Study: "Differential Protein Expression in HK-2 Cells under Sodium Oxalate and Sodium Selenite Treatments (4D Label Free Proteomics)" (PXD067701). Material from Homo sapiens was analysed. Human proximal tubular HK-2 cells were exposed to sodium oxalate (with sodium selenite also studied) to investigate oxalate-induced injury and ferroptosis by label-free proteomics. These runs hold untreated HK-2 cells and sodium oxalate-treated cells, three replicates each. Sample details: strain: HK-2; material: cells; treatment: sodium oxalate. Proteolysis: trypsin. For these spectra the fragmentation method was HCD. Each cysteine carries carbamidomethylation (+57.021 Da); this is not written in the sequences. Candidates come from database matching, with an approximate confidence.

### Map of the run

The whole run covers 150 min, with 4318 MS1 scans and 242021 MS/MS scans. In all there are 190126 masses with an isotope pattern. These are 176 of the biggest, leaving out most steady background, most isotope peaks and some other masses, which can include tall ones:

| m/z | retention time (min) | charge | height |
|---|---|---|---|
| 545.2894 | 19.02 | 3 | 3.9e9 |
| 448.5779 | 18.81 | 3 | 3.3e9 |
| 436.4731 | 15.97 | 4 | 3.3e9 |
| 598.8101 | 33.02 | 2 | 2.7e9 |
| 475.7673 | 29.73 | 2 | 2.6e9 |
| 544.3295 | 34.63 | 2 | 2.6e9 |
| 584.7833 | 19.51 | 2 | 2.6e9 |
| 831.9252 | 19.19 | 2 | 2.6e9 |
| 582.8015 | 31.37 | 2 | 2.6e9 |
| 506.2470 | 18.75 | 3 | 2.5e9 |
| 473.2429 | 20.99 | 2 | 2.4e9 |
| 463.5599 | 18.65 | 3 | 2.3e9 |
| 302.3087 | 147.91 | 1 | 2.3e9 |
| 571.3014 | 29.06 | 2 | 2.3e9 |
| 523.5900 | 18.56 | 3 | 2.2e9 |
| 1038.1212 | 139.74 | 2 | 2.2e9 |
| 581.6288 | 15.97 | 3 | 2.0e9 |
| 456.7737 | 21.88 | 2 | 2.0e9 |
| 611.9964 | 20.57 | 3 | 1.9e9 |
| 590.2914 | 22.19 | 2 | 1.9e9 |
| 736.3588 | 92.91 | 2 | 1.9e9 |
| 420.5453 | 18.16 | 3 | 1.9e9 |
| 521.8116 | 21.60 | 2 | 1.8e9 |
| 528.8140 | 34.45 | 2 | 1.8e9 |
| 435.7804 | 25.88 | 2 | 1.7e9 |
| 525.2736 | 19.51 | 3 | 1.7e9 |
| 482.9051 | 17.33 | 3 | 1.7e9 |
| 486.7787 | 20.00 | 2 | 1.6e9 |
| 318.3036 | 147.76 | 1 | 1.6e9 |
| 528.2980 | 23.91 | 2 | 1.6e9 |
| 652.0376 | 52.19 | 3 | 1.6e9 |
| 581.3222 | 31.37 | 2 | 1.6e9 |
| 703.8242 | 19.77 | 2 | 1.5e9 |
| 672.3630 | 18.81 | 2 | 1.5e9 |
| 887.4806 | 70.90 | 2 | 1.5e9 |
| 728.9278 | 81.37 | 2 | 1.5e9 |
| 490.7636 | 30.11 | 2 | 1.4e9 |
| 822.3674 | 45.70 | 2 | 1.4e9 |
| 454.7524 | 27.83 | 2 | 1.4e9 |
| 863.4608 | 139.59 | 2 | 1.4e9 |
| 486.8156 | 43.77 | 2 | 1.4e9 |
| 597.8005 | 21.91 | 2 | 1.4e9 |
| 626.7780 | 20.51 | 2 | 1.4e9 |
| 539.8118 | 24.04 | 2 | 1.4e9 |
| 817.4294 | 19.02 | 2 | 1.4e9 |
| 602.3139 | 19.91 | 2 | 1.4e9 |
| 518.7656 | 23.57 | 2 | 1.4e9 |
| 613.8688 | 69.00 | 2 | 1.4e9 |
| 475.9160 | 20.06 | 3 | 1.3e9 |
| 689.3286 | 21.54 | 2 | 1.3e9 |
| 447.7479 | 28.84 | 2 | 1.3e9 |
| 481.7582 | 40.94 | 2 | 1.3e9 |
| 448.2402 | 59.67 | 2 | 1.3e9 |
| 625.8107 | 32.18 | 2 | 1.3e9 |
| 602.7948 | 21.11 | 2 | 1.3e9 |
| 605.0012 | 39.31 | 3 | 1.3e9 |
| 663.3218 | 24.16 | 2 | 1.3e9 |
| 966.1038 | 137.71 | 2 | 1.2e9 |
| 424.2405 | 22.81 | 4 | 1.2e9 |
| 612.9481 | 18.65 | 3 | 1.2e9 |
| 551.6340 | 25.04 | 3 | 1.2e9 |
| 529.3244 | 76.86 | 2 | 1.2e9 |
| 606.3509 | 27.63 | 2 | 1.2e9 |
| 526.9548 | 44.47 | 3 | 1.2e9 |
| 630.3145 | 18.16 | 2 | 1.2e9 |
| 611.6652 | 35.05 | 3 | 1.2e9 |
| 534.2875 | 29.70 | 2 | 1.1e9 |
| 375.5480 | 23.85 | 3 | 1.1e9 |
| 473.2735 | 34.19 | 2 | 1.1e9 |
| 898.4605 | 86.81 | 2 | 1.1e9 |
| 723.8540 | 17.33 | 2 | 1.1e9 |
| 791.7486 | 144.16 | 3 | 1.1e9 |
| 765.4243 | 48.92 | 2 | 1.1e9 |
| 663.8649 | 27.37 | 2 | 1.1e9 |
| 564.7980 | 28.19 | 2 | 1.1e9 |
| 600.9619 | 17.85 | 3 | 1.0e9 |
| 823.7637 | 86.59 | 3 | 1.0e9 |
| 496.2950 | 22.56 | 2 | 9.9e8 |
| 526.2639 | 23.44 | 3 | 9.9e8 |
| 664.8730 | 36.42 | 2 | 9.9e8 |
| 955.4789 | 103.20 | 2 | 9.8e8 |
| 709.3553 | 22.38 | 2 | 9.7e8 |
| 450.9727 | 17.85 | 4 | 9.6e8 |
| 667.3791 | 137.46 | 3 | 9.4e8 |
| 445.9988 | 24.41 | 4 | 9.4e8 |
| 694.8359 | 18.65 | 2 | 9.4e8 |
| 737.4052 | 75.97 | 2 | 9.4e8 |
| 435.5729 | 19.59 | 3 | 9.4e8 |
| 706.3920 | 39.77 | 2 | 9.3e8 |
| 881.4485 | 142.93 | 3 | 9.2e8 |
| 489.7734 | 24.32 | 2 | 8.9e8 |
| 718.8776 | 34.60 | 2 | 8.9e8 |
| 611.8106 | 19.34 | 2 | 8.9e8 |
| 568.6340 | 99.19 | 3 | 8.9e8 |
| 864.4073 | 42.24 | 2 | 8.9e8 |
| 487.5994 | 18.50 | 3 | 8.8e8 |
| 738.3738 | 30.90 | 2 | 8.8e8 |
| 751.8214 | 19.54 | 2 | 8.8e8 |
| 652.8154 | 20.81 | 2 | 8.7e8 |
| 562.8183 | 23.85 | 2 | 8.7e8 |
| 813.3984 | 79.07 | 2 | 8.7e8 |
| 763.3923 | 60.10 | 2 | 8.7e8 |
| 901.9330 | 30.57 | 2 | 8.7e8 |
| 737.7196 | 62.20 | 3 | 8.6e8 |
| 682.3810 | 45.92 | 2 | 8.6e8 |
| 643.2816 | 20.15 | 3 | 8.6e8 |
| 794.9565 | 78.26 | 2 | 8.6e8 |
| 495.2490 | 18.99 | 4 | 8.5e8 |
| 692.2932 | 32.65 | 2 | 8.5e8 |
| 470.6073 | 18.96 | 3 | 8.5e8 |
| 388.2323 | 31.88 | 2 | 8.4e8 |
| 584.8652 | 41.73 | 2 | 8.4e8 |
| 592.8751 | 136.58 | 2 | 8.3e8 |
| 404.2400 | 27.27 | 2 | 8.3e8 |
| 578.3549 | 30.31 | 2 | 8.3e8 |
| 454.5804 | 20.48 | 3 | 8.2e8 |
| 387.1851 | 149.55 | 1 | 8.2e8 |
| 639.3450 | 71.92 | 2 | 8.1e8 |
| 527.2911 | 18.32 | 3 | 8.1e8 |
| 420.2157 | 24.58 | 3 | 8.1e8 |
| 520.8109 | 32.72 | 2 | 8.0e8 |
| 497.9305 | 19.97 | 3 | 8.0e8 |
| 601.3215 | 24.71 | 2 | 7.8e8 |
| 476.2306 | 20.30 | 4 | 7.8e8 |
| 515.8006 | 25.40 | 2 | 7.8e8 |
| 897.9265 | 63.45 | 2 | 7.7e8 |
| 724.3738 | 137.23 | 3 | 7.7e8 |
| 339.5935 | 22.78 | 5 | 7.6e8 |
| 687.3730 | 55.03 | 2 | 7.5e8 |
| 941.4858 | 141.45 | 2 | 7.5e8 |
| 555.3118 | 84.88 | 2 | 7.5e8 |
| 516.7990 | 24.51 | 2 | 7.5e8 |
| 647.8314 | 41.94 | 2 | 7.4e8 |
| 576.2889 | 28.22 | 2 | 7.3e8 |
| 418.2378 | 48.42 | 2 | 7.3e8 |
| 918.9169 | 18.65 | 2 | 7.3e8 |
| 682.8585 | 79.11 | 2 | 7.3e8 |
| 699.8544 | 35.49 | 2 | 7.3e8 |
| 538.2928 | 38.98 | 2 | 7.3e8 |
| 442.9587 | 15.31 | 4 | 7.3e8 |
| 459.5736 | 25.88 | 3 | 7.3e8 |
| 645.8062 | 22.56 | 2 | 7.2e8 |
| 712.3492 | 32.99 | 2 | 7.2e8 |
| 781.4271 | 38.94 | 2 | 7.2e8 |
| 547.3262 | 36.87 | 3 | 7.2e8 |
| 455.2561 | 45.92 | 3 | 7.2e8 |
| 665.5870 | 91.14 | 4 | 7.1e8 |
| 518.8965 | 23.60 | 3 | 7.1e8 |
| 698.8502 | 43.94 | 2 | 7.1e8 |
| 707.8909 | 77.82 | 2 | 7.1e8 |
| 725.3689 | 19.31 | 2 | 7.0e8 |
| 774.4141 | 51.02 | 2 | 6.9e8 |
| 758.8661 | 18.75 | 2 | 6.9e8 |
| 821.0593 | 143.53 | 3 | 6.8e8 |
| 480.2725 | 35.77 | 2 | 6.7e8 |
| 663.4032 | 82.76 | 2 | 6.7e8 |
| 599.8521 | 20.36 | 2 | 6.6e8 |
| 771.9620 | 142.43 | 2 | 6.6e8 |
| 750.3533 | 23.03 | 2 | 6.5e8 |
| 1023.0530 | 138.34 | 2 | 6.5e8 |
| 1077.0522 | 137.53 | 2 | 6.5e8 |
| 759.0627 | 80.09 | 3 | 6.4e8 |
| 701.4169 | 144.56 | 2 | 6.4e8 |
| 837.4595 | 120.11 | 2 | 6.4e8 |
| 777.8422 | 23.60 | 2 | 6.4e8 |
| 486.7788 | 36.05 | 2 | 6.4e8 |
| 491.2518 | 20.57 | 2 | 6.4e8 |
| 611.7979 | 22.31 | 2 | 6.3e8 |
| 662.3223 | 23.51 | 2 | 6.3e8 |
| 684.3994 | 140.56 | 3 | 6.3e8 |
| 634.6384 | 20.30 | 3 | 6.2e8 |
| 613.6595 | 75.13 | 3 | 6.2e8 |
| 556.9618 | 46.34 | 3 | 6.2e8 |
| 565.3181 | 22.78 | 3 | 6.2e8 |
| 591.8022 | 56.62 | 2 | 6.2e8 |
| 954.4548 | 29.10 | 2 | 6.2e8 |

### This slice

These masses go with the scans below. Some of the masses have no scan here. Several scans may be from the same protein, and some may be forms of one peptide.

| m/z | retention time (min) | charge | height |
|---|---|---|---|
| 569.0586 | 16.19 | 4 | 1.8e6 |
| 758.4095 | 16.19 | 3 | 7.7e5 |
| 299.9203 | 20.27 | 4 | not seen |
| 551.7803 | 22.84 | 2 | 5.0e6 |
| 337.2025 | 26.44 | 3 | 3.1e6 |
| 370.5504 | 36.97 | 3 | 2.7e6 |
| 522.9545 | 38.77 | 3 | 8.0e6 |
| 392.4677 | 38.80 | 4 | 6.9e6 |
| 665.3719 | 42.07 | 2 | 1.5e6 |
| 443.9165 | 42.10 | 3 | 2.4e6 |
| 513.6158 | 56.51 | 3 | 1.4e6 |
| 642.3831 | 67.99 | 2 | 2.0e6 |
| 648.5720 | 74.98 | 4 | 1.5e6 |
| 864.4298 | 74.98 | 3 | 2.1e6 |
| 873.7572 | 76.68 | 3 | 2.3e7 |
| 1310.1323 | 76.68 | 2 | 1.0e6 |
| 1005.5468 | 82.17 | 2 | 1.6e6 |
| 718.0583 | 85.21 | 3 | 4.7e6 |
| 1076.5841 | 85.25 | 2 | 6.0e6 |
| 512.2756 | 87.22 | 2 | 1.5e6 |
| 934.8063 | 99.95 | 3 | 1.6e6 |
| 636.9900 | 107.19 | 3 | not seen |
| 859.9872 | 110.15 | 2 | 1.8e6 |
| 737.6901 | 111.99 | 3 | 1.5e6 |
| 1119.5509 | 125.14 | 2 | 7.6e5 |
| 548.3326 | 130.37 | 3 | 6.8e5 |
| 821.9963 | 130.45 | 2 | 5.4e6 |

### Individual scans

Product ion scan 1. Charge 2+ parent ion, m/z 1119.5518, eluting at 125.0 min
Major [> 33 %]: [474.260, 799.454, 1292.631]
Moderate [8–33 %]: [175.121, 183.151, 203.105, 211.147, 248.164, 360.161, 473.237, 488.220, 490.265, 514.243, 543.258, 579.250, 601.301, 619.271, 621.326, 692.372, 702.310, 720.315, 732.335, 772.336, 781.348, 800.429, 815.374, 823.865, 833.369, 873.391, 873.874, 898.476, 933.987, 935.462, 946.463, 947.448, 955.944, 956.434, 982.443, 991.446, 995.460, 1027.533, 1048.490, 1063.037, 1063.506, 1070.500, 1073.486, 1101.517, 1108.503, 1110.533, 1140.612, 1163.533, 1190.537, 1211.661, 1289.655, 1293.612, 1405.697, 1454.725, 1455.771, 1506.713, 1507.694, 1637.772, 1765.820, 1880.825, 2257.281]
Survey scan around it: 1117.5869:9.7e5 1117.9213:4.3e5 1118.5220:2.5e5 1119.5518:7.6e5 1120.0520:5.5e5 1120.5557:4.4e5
First choice: IPFDQMTIEDLNEAFPETK
Certainty: 99%
Runners-up: none close
From: ATP synthase peripheral stalk subunit d, mitochondrial (ATP5PD, O75947)
Peaks accounted for: 474.260 [y4], 1506.713 [y13], 248.164 [y2], 621.326 [y5], 1405.697 [y12], 815.374 [b7-H2O], 1637.772 [y14], 211.147 [b2], 1110.533 [precursor-H2O(2+)], 1765.820 [y15], 1190.537 [b10], 601.301 [b5], 1880.825 [y16], 946.463 [b8], 692.372 [y6], 732.335 [b6], 473.237 [b4], 935.462 [y8], 183.151 [a2]

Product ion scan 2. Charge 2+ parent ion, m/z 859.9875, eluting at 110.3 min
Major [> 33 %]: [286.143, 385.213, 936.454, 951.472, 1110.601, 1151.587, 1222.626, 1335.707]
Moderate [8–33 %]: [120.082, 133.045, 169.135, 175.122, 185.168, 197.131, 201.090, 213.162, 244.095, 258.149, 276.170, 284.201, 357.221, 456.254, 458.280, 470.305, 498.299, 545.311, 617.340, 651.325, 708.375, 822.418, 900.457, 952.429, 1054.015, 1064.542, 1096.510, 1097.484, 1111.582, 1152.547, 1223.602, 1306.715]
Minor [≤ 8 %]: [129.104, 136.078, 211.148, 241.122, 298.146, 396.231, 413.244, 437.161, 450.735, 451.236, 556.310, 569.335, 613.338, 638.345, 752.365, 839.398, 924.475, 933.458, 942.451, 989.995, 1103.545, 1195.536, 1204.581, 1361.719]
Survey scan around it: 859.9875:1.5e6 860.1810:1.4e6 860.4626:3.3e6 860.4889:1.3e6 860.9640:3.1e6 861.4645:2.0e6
First choice: VLAEPVPLPADPMELK
Certainty: 90%
Runners-up: none close
From: Surfeit locus protein 1 (SURF1, Q15526)
Peaks accounted for: 1110.601 [y10], 900.457 [y8], 213.162 [b2], 1306.715 [y12], 617.340 [y5], 185.168 [a2], 284.201 [b3], 413.244 [b4], 450.735 [y8(2+)], 129.104 [y1-H2O]

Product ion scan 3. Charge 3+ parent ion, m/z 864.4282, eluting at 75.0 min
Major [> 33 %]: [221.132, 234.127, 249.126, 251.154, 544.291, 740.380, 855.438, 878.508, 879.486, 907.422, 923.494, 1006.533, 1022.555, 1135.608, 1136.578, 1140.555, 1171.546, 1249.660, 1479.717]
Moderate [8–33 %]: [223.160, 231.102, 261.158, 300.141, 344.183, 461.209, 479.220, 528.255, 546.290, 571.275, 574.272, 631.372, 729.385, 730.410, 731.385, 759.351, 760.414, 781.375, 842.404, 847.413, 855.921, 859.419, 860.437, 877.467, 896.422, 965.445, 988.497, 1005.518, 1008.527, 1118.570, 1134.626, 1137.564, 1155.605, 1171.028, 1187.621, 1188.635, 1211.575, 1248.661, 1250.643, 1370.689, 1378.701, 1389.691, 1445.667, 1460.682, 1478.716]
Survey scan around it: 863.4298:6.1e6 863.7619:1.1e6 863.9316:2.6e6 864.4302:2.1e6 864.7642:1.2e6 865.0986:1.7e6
First choice: LHPMAIDGPVDSFAPFHNVNCPR
Certainty: 90%
Runners-up: none close
From: Cleavage and polyadenylation specificity factor subunit 1 (CPSF1, Q10570)
Peaks accounted for: 251.154 [b2], 1140.555 [y9], 907.422 [y16(2+)], 1171.028 [y21(2+)], 1211.575 [y10], 896.422 [y7], 759.351 [y6], 965.445 [b18-NH3(2+)], 1445.667 [y12]

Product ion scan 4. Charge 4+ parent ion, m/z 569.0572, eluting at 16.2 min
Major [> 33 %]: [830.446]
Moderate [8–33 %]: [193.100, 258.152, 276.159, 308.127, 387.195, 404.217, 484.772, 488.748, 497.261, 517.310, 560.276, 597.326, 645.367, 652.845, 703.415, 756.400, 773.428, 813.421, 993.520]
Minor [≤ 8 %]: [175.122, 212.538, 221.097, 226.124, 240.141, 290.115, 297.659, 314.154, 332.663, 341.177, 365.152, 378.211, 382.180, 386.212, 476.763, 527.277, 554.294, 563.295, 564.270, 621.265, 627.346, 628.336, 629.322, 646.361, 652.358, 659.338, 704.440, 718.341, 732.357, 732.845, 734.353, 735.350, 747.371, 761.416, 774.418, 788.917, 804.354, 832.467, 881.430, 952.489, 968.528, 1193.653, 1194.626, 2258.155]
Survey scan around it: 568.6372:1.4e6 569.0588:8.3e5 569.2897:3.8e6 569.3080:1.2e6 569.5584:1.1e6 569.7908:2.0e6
First choice: KVDHNSASLQPQHQSVITQR
Certainty: 90%
Runners-up: none close
From: Zinc finger protein 608 (ZNF608, Q9ULD9)
Peaks accounted for: 517.310 [y4], 597.326 [y10(2+)], 404.217 [y3], 387.195 [y3-NH3], 652.845 [y11-NH3(2+)], 703.415 [y6], 484.772 [y8(2+)], 968.528 [y8], 386.212 [y3-H2O], 1193.653 [y10], 652.358 [y11-H2O(2+)], 761.416 [y13(2+)], 735.350 [b7-NH3], 332.663 [b6-NH3(2+)], 175.122 [y1], 952.489 [b9], 734.353 [b7-H2O], 297.659 [b5(2+)], 341.177 [b6(2+)]

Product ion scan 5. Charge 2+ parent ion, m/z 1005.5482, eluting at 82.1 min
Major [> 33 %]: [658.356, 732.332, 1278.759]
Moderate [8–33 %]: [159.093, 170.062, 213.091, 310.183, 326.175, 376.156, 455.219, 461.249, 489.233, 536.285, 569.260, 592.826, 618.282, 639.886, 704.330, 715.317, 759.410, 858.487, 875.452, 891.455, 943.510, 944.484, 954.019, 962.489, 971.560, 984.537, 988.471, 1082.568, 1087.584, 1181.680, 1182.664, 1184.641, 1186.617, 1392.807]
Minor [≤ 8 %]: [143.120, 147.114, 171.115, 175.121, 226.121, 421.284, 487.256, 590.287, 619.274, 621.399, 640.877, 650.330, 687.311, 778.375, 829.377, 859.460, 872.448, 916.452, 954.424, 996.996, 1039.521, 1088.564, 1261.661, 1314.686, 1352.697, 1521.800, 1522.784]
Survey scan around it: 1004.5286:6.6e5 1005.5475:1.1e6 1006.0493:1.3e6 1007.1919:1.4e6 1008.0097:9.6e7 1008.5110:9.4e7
First choice: YPDLENPPLLVTPSQQAK
Certainty: 99%
Runners-up: none close
From: Arginine--tRNA ligase, cytoplasmic (RARS1, P54136)
Peaks accounted for: 1278.759 [y12], 658.356 [y6], 732.332 [b6], 759.410 [y7], 1181.680 [y11], 639.886 [y12(2+)], 1392.807 [y13], 618.282 [b5], 455.219 [int. PDLE], 858.487 [y8], 376.156 [b3], 971.560 [y9], 569.260 [int. PDLEN], 326.175 [int. PDL], 213.091 [int. PD], 489.233 [b4], 704.330 [a6], 1521.800 [y14], 590.287 [a5], 829.377 [b7], 147.114 [y1], 1039.521 [b9], 1352.697 [b12], 621.399 [int. PPLLVT], 421.284 [int. PPLL]

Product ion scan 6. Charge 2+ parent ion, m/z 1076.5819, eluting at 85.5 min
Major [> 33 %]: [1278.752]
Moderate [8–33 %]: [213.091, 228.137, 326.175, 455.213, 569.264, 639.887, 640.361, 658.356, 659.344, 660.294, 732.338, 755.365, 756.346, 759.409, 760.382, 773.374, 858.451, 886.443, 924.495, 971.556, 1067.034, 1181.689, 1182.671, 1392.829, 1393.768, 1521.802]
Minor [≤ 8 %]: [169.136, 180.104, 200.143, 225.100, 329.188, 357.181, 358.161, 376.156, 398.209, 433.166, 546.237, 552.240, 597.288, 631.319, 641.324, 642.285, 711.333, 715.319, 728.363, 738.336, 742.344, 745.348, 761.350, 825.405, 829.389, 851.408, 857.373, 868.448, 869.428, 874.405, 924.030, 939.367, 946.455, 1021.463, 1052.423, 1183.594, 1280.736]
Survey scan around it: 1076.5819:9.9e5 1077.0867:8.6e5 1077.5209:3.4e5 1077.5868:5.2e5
Against scan 5, the neutral mass is about 142.07 Da heavier. Shared peaks include scan 5's y6, y7, y9, y11, y12, y12(2+) and y14. Moved by the same mass: that scan's b6 to 874.405 (b8 here).
First choice: AAYPDLENPPLLVTPSQQAK
Certainty: 90%
Runners-up: none close
From: Arginine--tRNA ligase, cytoplasmic (RARS1, P54136)
Peaks accounted for: 1278.752 [y12], 658.356 [y6], 759.409 [y7], 1181.689 [y11], 1393.768 [b13], 639.887 [y12(2+)], 569.264 [int. PDLEN], 455.213 [int. PDLE], 326.175 [int. PDL], 1521.802 [y14], 971.556 [y9], 858.451 [y8], 874.405 [b8], 857.373 [b8-NH3], 742.344 [b7-H2O], 641.324 [y6-NH3], 631.319 [b6], 358.161 [int. DLE], 200.143 [y2-H2O], 329.188 [y3-NH3], 357.181 [int. LEN]

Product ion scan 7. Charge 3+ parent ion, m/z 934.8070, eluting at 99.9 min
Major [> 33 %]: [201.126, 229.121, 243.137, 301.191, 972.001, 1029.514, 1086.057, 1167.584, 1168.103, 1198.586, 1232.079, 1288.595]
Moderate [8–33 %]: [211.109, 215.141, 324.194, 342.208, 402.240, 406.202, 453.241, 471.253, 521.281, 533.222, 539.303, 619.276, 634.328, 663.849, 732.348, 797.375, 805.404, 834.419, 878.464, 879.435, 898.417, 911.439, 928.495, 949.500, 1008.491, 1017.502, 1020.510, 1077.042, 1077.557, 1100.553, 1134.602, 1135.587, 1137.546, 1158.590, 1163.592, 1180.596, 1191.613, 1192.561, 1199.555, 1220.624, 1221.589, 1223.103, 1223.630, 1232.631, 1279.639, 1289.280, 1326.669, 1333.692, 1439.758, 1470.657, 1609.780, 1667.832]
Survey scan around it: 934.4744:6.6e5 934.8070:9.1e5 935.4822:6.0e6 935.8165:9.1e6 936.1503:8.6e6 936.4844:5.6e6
First choice: SLCAAELVCKEWYRVTSDGMLWK
Certainty: 25%
Runners-up: VLVQTGHRSLTSCIDPSMGLNEEQ[Deamidated]K as its M+2 isotope (confidence 5%); something else (confidence 70%)
Peaks accounted for (first sequence): 1029.514 [y16(2+)], 1086.057 [y17(2+)], 201.126 [b2], 1020.510 [y16-H2O(2+)], 1077.042 [y17-H2O(2+)], 732.348 [y6-NH3]

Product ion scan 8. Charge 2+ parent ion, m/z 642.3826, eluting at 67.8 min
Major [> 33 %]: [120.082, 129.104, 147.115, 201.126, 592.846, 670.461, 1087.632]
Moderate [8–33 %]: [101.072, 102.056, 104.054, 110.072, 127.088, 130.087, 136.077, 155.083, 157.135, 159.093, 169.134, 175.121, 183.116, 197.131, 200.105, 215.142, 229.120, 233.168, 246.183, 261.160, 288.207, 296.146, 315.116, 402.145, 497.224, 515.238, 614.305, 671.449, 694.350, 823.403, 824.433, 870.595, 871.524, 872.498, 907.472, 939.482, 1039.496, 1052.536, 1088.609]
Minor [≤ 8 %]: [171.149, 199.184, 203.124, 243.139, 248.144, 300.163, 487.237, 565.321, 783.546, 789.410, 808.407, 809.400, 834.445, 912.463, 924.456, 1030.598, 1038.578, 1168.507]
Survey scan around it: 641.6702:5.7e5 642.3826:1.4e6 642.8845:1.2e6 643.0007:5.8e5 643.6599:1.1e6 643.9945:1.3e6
First choice: VPGCSIPLTIVK
Certainty: 99%
Runners-up: none close
From: Arginine--tRNA ligase, cytoplasmic (RARS1, P54136)
Peaks accounted for: 592.846 [y11(2+)], 670.461 [y6], 129.104 [y1-H2O], 147.115 [y1], 1087.632 [y10], 246.183 [y2], 169.134 [a2], 197.131 [b2], 130.087 [y1-NH3], 515.238 [int. PGCSI], 315.116 [int. PGC], 614.305 [b6], 1038.578 [b10], 783.546 [y7]

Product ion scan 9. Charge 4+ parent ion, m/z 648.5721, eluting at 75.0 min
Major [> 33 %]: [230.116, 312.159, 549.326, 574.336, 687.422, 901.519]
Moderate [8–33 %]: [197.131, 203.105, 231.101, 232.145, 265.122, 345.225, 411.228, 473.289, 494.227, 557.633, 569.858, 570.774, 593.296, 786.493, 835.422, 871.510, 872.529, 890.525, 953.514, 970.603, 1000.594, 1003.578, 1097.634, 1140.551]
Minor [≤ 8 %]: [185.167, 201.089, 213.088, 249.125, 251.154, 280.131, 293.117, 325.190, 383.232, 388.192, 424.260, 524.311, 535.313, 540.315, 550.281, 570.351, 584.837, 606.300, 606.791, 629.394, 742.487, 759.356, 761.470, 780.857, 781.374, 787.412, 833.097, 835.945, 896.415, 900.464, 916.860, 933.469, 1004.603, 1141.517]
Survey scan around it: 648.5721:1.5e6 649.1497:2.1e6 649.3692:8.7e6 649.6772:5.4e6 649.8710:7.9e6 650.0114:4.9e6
The same neutral mass as scan 3, in a different charge state and at about the same time. Shared peaks include scan 3's b2, y6, y7 and y9.
First choice: LHPMAIDGPVDSFAPFHNVNCPR
Certainty: 90%
Runners-up: none close
From: Cleavage and polyadenylation specificity factor subunit 1 (CPSF1, Q10570)
Peaks accounted for: 835.422 [b8], 570.774 [y9(2+)], 1140.551 [y9], 780.857 [y13(2+)], 550.281 [b5], 606.300 [y10(2+)], 251.154 [b2], 896.415 [y7], 759.356 [y6]
Apparently also in the isolation window: EAPVDVLTQIGR, charge 2, m/z 649.37; its peaks: 201.089 [b2], 345.225 [y3], 574.336 [y5], 687.422 [y6], 901.519 [y8], 1097.634 [y10]

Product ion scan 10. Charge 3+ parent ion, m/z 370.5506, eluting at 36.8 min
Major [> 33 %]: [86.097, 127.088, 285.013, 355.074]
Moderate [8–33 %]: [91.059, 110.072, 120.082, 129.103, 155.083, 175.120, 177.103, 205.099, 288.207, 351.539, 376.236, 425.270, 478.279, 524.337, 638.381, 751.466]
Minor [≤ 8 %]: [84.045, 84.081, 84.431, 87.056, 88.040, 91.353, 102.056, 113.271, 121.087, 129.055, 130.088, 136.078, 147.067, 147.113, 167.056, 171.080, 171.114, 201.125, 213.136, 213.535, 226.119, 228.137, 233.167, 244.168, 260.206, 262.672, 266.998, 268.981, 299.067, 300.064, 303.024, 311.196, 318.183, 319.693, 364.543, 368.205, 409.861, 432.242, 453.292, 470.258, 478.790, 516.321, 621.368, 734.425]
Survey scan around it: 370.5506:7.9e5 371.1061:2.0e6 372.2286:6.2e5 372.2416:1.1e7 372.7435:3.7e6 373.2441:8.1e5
First choice: GPGFINVHLR
Certainty: 99%
Runners-up: none close
From: Arginine--tRNA ligase, cytoplasmic (RARS1, P54136)
Peaks accounted for: 86.097 [immonium L/I], 127.088 [a2], 120.082 [immonium F], 638.381 [y5], 177.103 [int. GF-CO], 155.083 [b2], 425.270 [y3], 175.120 [y1], 376.236 [y6(2+)], 751.466 [y6], 524.337 [y4], 288.207 [y2], 478.279 [y8(2+)], 110.072 [immonium H], 205.099 [int. GF], 228.137 [int. IN], 262.672 [y4(2+)], 319.693 [y5(2+)], 87.056 [immonium N], 121.087 [immonium F 13C], 364.543 [precursor-H2O(3+)], 318.183 [int. GFI], 213.136 [y3(2+)]

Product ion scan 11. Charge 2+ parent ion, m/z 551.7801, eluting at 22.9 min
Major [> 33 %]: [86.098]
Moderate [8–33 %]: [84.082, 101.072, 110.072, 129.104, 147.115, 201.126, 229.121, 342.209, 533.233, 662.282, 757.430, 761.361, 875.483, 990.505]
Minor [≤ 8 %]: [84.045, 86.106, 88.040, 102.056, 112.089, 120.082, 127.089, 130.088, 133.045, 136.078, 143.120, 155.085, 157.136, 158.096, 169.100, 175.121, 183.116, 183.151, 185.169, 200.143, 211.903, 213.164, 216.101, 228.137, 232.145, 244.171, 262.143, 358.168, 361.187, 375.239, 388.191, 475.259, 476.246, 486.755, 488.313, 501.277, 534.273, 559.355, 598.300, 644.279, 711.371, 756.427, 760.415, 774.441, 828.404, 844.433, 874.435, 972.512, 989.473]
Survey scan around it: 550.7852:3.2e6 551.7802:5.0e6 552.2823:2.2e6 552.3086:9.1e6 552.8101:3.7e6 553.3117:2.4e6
First choice: IDLVEGDEGR
Certainty: 99%
Runners-up: none close
From: Hexokinase-1 (HK1, P19367) (or a close relative)
Peaks accounted for: 86.098 [immonium L/I], 229.121 [b2], 662.282 [y6], 201.126 [a2], 761.361 [y7], 533.233 [y5], 342.209 [b3], 874.435 [y8], 989.473 [y9], 84.045 [immonium E-H2O], 361.187 [y3], 175.121 [y1], 185.169 [int. LV-CO], 102.056 [immonium E], 88.040 [immonium D], 232.145 [y2], 644.279 [y6-H2O], 213.164 [int. LV], 112.089 [immonium R-NH3], 158.096 [y1-NH3]

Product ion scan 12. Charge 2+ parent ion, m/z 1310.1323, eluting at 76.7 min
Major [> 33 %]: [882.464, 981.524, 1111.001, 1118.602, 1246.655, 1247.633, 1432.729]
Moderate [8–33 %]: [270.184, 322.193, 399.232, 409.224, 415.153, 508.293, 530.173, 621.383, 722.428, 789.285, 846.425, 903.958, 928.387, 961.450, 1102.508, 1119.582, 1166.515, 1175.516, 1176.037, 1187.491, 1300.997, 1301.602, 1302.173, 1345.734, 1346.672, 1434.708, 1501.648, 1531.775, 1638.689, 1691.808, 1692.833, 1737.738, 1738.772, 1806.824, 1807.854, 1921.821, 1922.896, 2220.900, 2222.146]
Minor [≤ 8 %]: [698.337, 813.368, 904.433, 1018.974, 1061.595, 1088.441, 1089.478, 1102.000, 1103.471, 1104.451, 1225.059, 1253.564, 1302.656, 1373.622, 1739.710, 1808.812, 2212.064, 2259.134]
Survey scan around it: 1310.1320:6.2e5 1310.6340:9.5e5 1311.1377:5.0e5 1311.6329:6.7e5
First choice: LGVEPSDDDCVSVQHVCTIVSFR
Certainty: 99%
Runners-up: none close
From: Hexokinase-1 (HK1, P19367)
Peaks accounted for: 1111.001 [y19(2+)], 1246.655 [y10], 1432.729 [y12], 882.464 [y7], 981.524 [y8], 409.224 [y3], 1301.602 [precursor-NH3(2+)], 1691.808 [y14], 508.293 [y4], 1102.508 [y19-NH3(2+)], 1175.516 [y20(2+)], 530.173 [int. PSDDD], 1638.689 [b15], 928.387 [b9], 1187.491 [b11], 270.184 [b3], 1531.775 [y13], 621.383 [y5], 961.450 [y16(2+)], 1166.515 [y20-H2O(2+)], 722.428 [y6], 1501.648 [b14], 322.193 [y2], 399.232 [b4], 846.425 [y14(2+)], 1102.000 [y19-H2O(2+)], 698.337 [b7], 813.368 [b8], 1088.441 [b10], 1253.564 [y22(2+)], 1018.974 [y17(2+)], 1225.059 [y21(2+)]

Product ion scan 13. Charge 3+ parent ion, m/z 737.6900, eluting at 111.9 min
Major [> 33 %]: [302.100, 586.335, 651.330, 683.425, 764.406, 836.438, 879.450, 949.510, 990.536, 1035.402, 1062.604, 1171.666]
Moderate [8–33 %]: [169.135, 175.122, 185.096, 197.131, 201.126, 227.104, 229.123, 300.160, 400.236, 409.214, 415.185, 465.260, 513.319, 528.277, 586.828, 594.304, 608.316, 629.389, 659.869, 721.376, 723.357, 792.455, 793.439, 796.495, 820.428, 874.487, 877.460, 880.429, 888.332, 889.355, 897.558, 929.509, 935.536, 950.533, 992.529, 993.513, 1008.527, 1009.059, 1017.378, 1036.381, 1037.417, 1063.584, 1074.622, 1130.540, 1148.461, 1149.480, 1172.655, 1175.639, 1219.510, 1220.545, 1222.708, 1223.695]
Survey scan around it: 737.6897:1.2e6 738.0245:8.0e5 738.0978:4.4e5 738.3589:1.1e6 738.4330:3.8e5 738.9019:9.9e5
First choice: TPDGTEN[Deamidated]GDFLALDLGGTNFR
Certainty: 80%
Runners-up: something else (confidence 20%)
From: Hexokinase-1 (HK1, P19367), if the peptide is right
Peaks accounted for: 651.330 [y6], 879.450 [y8], 1035.402 [b10], 302.100 [int. EN[Deamidated]G], 764.406 [y7], 888.332 [b9], 594.304 [y5], 1063.584 [y10], 992.529 [y9], 1017.378 [b10-H2O], 1148.461 [b11], 175.122 [y1], 300.160 [int. ALD], 1219.510 [b12]

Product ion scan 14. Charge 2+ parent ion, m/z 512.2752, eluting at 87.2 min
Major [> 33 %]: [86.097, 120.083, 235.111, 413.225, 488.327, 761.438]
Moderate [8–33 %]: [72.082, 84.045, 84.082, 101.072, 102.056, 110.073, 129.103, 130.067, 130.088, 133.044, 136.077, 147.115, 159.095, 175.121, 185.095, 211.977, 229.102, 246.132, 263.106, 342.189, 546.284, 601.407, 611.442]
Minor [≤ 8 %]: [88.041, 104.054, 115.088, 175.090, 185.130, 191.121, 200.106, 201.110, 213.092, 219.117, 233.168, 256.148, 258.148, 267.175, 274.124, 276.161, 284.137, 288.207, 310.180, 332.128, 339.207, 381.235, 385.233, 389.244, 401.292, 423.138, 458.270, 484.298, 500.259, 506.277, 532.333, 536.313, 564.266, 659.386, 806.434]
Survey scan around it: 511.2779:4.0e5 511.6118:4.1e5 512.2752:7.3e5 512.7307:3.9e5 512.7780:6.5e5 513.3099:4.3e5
First choice: DFCISLLR
Certainty: 99%
Runners-up: none close
From: Integrator complex subunit 3 (INTS3, Q68E01)
Peaks accounted for: 86.097 [immonium L/I], 235.111 [a2], 120.083 [immonium F], 761.438 [y6], 488.327 [y4], 601.407 [y5], 133.044 [immonium C(cam)], 175.121 [y1], 246.132 [int. CI-CO], 263.106 [b2], 423.138 [b3], 88.041 [a1], 288.207 [y2], 401.292 [y3], 274.124 [int. CI]

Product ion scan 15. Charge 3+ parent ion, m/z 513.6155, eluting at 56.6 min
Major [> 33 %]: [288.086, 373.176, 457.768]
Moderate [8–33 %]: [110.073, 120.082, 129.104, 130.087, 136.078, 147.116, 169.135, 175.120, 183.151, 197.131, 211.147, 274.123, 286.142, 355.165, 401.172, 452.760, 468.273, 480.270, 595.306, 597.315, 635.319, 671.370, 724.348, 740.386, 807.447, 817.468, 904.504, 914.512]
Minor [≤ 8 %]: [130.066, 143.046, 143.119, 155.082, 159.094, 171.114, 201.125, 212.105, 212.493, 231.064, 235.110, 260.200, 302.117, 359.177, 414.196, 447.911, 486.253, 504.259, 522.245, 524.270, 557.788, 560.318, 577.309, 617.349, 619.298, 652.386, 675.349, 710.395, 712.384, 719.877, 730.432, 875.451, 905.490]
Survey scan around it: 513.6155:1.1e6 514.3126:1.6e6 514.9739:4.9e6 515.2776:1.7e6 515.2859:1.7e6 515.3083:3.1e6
First choice: IPNFYPPLEGHVR
Certainty: 99%
Runners-up: none close
From: Integrator complex subunit 3 (INTS3, Q68E01)
Peaks accounted for: 136.078 [immonium Y], 183.151 [a2], 452.760 [y8(2+)], 110.073 [immonium H], 120.082 [immonium F], 597.315 [y5], 904.504 [y8], 175.120 [y1], 807.447 [y7], 211.147 [b2], 468.273 [y4], 635.319 [b5], 359.177 [int. PNF], 710.395 [y6]

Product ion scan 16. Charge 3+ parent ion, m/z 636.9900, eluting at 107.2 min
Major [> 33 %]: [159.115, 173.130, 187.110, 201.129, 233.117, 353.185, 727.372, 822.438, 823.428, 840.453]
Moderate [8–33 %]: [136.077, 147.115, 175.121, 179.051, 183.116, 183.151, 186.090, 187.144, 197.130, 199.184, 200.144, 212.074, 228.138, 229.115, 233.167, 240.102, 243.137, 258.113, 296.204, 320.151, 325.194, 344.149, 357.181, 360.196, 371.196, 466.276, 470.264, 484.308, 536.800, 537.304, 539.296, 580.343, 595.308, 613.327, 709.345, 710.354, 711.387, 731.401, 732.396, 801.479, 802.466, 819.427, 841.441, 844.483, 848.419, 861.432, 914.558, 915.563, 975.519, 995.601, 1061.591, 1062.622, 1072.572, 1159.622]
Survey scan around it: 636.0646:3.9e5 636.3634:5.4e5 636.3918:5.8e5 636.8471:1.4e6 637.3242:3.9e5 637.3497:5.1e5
First choice: not identified

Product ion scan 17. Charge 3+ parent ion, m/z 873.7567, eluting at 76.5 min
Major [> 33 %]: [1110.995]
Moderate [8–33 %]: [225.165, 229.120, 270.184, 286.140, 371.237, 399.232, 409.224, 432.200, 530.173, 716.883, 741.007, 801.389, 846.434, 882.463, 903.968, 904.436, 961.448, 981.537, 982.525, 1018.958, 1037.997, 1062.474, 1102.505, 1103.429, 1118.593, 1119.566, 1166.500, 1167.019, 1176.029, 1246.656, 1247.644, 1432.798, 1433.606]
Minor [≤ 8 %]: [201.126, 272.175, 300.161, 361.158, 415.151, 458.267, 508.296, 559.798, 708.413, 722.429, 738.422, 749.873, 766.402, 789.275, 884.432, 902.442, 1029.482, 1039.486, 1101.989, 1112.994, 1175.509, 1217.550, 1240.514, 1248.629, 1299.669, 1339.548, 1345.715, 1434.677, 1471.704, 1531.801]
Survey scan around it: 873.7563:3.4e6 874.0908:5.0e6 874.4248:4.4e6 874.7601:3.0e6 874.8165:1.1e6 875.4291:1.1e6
Same neutral mass as scan 12, at another charge and at about the same time. The peaks in common include scan 12's y8, y10, y13, y14(2+), y16(2+), y17(2+), y19(2+) and y20(2+).
First choice: LGVEPSDDDCVSVQHVCTIVSFR
Certainty: 99%
Runners-up: none close
From: Hexokinase-1 (HK1, P19367)
Peaks accounted for: 1110.995 [y19(2+)], 270.184 [b3], 882.463 [y7], 1118.593 [y9], 1246.656 [y10], 981.537 [y8], 399.232 [b4], 716.883 [y12(2+)], 1062.474 [y18(2+)], 1167.019 [y20-NH3(2+)], 1102.505 [y19-NH3(2+)], 846.434 [y14(2+)], 961.448 [y16(2+)], 229.120 [int. VE], 1018.958 [y17(2+)], 409.224 [y3], 1166.500 [y20-H2O(2+)], 722.429 [y6], 508.296 [y4], 1101.989 [y19-H2O(2+)], 1345.715 [y11], 559.798 [y9(2+)], 361.158 [int. VCT], 766.402 [y13(2+)], 415.151 [int. PSDD], 201.126 [int. VE-CO], 1175.509 [y20(2+)], 1531.801 [y13]

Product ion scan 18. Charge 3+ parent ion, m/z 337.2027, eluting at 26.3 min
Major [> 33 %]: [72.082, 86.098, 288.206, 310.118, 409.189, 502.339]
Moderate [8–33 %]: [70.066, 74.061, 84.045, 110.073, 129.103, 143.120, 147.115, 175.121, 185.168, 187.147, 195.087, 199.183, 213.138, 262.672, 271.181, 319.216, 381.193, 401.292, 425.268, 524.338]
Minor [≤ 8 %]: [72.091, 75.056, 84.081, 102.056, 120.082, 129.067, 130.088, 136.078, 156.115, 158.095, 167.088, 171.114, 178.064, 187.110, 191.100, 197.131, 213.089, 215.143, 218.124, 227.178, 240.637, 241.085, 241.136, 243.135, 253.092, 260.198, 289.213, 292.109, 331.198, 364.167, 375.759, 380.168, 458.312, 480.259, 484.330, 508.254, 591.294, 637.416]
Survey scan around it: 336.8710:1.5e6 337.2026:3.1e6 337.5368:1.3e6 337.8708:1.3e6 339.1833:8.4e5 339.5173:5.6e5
First choice: GHDVVTLLR
Certainty: 99%
Runners-up: none close
From: Hexokinase-1 (HK1, P19367)
Peaks accounted for: 86.098 [immonium L/I], 72.082 [immonium V], 502.339 [y4], 310.118 [b3], 288.206 [y2], 409.189 [b4], 175.121 [y1], 401.292 [y3], 74.061 [immonium T], 195.087 [b2], 381.193 [a4], 199.183 [int. LL-CO], 271.181 [y2-NH3], 110.073 [immonium H], 187.147 [int. TL-CO], 215.143 [int. TL], 508.254 [b5], 484.330 [y4-H2O], 197.131 [int. TL-H2O], 227.178 [int. LL], 292.109 [b3-H2O], 158.095 [y1-NH3], 480.259 [a5], 591.294 [b6-H2O], 331.198 [precursor-H2O(3+)]

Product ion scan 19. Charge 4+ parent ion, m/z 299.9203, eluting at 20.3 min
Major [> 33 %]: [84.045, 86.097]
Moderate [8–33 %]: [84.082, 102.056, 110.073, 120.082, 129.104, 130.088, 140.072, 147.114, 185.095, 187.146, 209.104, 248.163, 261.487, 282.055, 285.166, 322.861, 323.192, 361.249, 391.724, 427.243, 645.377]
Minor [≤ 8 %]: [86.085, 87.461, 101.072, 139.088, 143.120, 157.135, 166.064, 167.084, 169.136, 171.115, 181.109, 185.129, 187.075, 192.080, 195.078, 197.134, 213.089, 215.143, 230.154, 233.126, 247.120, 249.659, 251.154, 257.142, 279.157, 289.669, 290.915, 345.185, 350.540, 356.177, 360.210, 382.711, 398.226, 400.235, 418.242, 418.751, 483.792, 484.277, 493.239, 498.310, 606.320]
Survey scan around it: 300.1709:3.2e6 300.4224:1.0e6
First choice: ETLAHFHLTK
Certainty: 99%
Runners-up: none close
From: Hexokinase-1 (HK1, P19367)
Peaks accounted for: 86.097 [immonium L/I], 84.045 [immonium E-H2O], 187.146 [int. TL-CO], 427.243 [y7(2+)], 391.724 [y6(2+)], 110.073 [immonium H], 84.082 [immonium K-NH3], 209.104 [int. AH], 129.104 [y1-H2O], 147.114 [y1], 285.166 [y7(3+)], 645.377 [y5], 248.163 [y2], 323.192 [y5(2+)], 322.861 [y8(3+)], 130.088 [y1-NH3], 120.082 [immonium F], 261.487 [y6(3+)], 102.056 [a1], 361.249 [y3], 157.135 [int. LA-CO], 213.089 [b2-H2O], 493.239 [int. AHFH], 498.310 [y4], 230.154 [y2-H2O], 418.242 [y7-H2O(2+)], 215.143 [int. TL], 251.154 [int. HL], 356.177 [int. AHF], 398.226 [int. FHL], 185.129 [int. LA], 181.109 [int. AH-CO], 249.659 [y4(2+)], 483.792 [y8(2+)]

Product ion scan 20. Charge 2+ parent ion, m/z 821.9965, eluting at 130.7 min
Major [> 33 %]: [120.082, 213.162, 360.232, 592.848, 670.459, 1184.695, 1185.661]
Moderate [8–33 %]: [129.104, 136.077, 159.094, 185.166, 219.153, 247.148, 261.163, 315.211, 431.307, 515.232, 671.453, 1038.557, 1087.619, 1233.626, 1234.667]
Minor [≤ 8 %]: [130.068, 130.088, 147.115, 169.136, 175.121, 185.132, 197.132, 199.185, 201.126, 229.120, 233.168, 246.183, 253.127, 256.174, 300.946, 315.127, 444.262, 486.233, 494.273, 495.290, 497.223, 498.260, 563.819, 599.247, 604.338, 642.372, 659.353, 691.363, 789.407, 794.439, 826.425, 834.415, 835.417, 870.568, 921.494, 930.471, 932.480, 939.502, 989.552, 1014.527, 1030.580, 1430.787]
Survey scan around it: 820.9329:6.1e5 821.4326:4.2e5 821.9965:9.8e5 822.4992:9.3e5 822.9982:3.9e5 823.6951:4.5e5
Relative to scan 8, the neutral mass is about 359.23 Da heavier. Recurring here: that scan's y1, y2, y6, y10 and y11(2+).
First choice: IVFVPGCSIPLTIVK
Certainty: 99%
Runners-up: none close
From: Arginine--tRNA ligase, cytoplasmic (RARS1, P54136)
Peaks accounted for: 1184.695 [y11], 360.232 [b3], 213.162 [b2], 670.459 [y6], 120.082 [immonium F], 592.848 [y11(2+)], 185.166 [a2], 247.148 [int. VF], 1087.619 [y10], 515.232 [int. PGCSI], 129.104 [y1-H2O], 147.115 [y1], 870.568 [y8], 1430.787 [y13], 246.183 [y2], 642.372 [y12(2+)], 1030.580 [y9], 201.126 [int. SI], 130.088 [y1-NH3]

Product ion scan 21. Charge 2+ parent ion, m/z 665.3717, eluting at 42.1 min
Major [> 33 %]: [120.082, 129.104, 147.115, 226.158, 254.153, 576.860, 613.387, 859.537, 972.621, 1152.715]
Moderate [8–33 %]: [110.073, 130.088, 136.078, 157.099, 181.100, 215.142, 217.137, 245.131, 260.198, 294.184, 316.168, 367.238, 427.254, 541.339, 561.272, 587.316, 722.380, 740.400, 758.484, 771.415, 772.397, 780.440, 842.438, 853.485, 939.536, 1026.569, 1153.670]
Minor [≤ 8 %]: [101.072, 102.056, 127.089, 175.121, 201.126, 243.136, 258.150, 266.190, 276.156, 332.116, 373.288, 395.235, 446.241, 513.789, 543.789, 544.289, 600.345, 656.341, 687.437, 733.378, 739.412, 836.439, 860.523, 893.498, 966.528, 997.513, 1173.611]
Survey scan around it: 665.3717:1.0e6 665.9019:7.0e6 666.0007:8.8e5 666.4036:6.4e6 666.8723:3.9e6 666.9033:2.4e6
First choice: GVFSSLNHIVEK
Certainty: 85%
Runners-up: something else (confidence 15%)
From: Integrator complex subunit 3 (INTS3, Q68E01)
Peaks accounted for: 129.104 [a2], 120.082 [immonium F], 147.115 [y1], 110.073 [immonium H], 130.088 [y1-NH3], 1026.569 [y9], 587.316 [y10(2+)], 939.536 [y8], 157.099 [b2], 513.789 [y9(2+)], 739.412 [y6], 258.150 [y2-H2O], 102.056 [immonium E], 276.156 [y2]

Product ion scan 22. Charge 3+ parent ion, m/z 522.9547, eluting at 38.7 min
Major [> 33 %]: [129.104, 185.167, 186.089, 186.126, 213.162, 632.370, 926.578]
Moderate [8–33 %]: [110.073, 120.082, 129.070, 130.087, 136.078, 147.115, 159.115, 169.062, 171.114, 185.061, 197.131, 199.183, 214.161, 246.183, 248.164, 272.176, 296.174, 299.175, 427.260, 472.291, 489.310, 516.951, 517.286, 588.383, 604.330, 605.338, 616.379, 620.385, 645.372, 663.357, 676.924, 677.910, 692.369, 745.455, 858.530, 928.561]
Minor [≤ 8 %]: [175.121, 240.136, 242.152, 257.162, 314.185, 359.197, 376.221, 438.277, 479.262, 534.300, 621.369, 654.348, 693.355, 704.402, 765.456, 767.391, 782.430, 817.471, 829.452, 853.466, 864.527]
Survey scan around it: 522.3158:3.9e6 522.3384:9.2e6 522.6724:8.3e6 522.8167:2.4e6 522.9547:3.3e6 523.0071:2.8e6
Against scan 19, the neutral mass is about 370.19 Da heavier. Shared peaks include that scan's y1, y2 and y5.
First choice: QIEETLAHFHLTK
Certainty: 99%
Runners-up: none close
From: Hexokinase-1 (HK1, P19367)
Peaks accounted for: 129.104 [y1-H2O], 120.082 [immonium F], 110.073 [immonium H], 147.115 [y1], 248.164 [y2], 516.951 [precursor-H2O(3+)], 663.357 [y11(2+)], 130.087 [y1-NH3], 645.372 [y5], 654.348 [y11-H2O(2+)], 314.185 [y5-H2O(2+)], 242.152 [b2], 853.466 [y7], 534.300 [y9(2+)], 782.430 [y6], 767.391 [b7-H2O]

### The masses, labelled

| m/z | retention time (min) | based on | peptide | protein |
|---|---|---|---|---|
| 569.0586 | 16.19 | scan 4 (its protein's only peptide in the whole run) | KVDHNSASLQPQHQSVITQR | ZNF608 (rests on one peptide) |
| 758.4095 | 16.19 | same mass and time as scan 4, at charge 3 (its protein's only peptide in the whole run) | KVDHNSASLQPQHQSVITQR | ZNF608 (rests on one peptide) |
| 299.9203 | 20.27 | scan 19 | ETLAHFHLTK | HK1 |
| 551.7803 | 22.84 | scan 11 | IDLVEGDEGR | HK1 (or a close relative) |
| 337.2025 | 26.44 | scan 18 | GHDVVTLLR | HK1 |
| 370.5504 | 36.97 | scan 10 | GPGFINVHLR | RARS1 |
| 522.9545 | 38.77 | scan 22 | QIEETLAHFHLTK | HK1 |
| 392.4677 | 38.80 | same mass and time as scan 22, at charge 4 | QIEETLAHFHLTK | HK1 |
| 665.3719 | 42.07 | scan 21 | GVFSSLNHIVEK | INTS3 |
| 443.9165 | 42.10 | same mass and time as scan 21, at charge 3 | GVFSSLNHIVEK | INTS3 |
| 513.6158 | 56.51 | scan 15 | IPNFYPPLEGHVR | INTS3 |
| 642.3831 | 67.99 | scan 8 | VPGCSIPLTIVK | RARS1 |
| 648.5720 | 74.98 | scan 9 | LHPMAIDGPVDSFAPFHNVNCPR | CPSF1 |
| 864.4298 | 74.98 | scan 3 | LHPMAIDGPVDSFAPFHNVNCPR | CPSF1 |
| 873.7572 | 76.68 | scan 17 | LGVEPSDDDCVSVQHVCTIVSFR | HK1 |
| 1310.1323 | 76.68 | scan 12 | LGVEPSDDDCVSVQHVCTIVSFR | HK1 |
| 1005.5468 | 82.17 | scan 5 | YPDLENPPLLVTPSQQAK | RARS1 |
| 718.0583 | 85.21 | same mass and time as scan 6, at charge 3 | AAYPDLENPPLLVTPSQQAK | RARS1 |
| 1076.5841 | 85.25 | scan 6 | AAYPDLENPPLLVTPSQQAK | RARS1 |
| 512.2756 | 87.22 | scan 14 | DFCISLLR | INTS3 |
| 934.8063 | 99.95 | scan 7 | SLCAAELVCKEWYRVTSDGMLWK (only a guess) | - |
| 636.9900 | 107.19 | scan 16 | no label | - |
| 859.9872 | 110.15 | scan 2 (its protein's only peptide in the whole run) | VLAEPVPLPADPMELK | SURF1 (rests on one peptide) |
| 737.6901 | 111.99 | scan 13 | TPDGTEN[Deamidated]GDFLALDLGGTNFR (uncertain) | HK1, if the peptide is right |
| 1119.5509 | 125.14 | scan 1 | IPFDQMTIEDLNEAFPETK | ATP5PD |
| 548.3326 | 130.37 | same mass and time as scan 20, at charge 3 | IVFVPGCSIPLTIVK | RARS1 |
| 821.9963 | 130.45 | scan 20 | IVFVPGCSIPLTIVK | RARS1 |

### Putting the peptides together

- Scans 5, 6, 8, 10 and 20: 5 peptides of Arginine--tRNA ligase, cytoplasmic (RARS1, P54136). These scans cover residues 90-109, 158-167 and 363-377 of its 660 residues.
- Scans 11, 12, 17, 18, 19 and 22: 5 peptides of Hexokinase-1 (HK1, P19367). These scans cover residues 245-254, 359-381, 469-481 and 630-638 of its 917 residues. 1 of the peptides could also come from a close relative. Scan 13 may belong here too.
- Scans 14, 15 and 21: 3 peptides of Integrator complex subunit 3 (INTS3, Q68E01). These scans cover residues 235-242, 442-454 and 456-467 of its 1043 residues.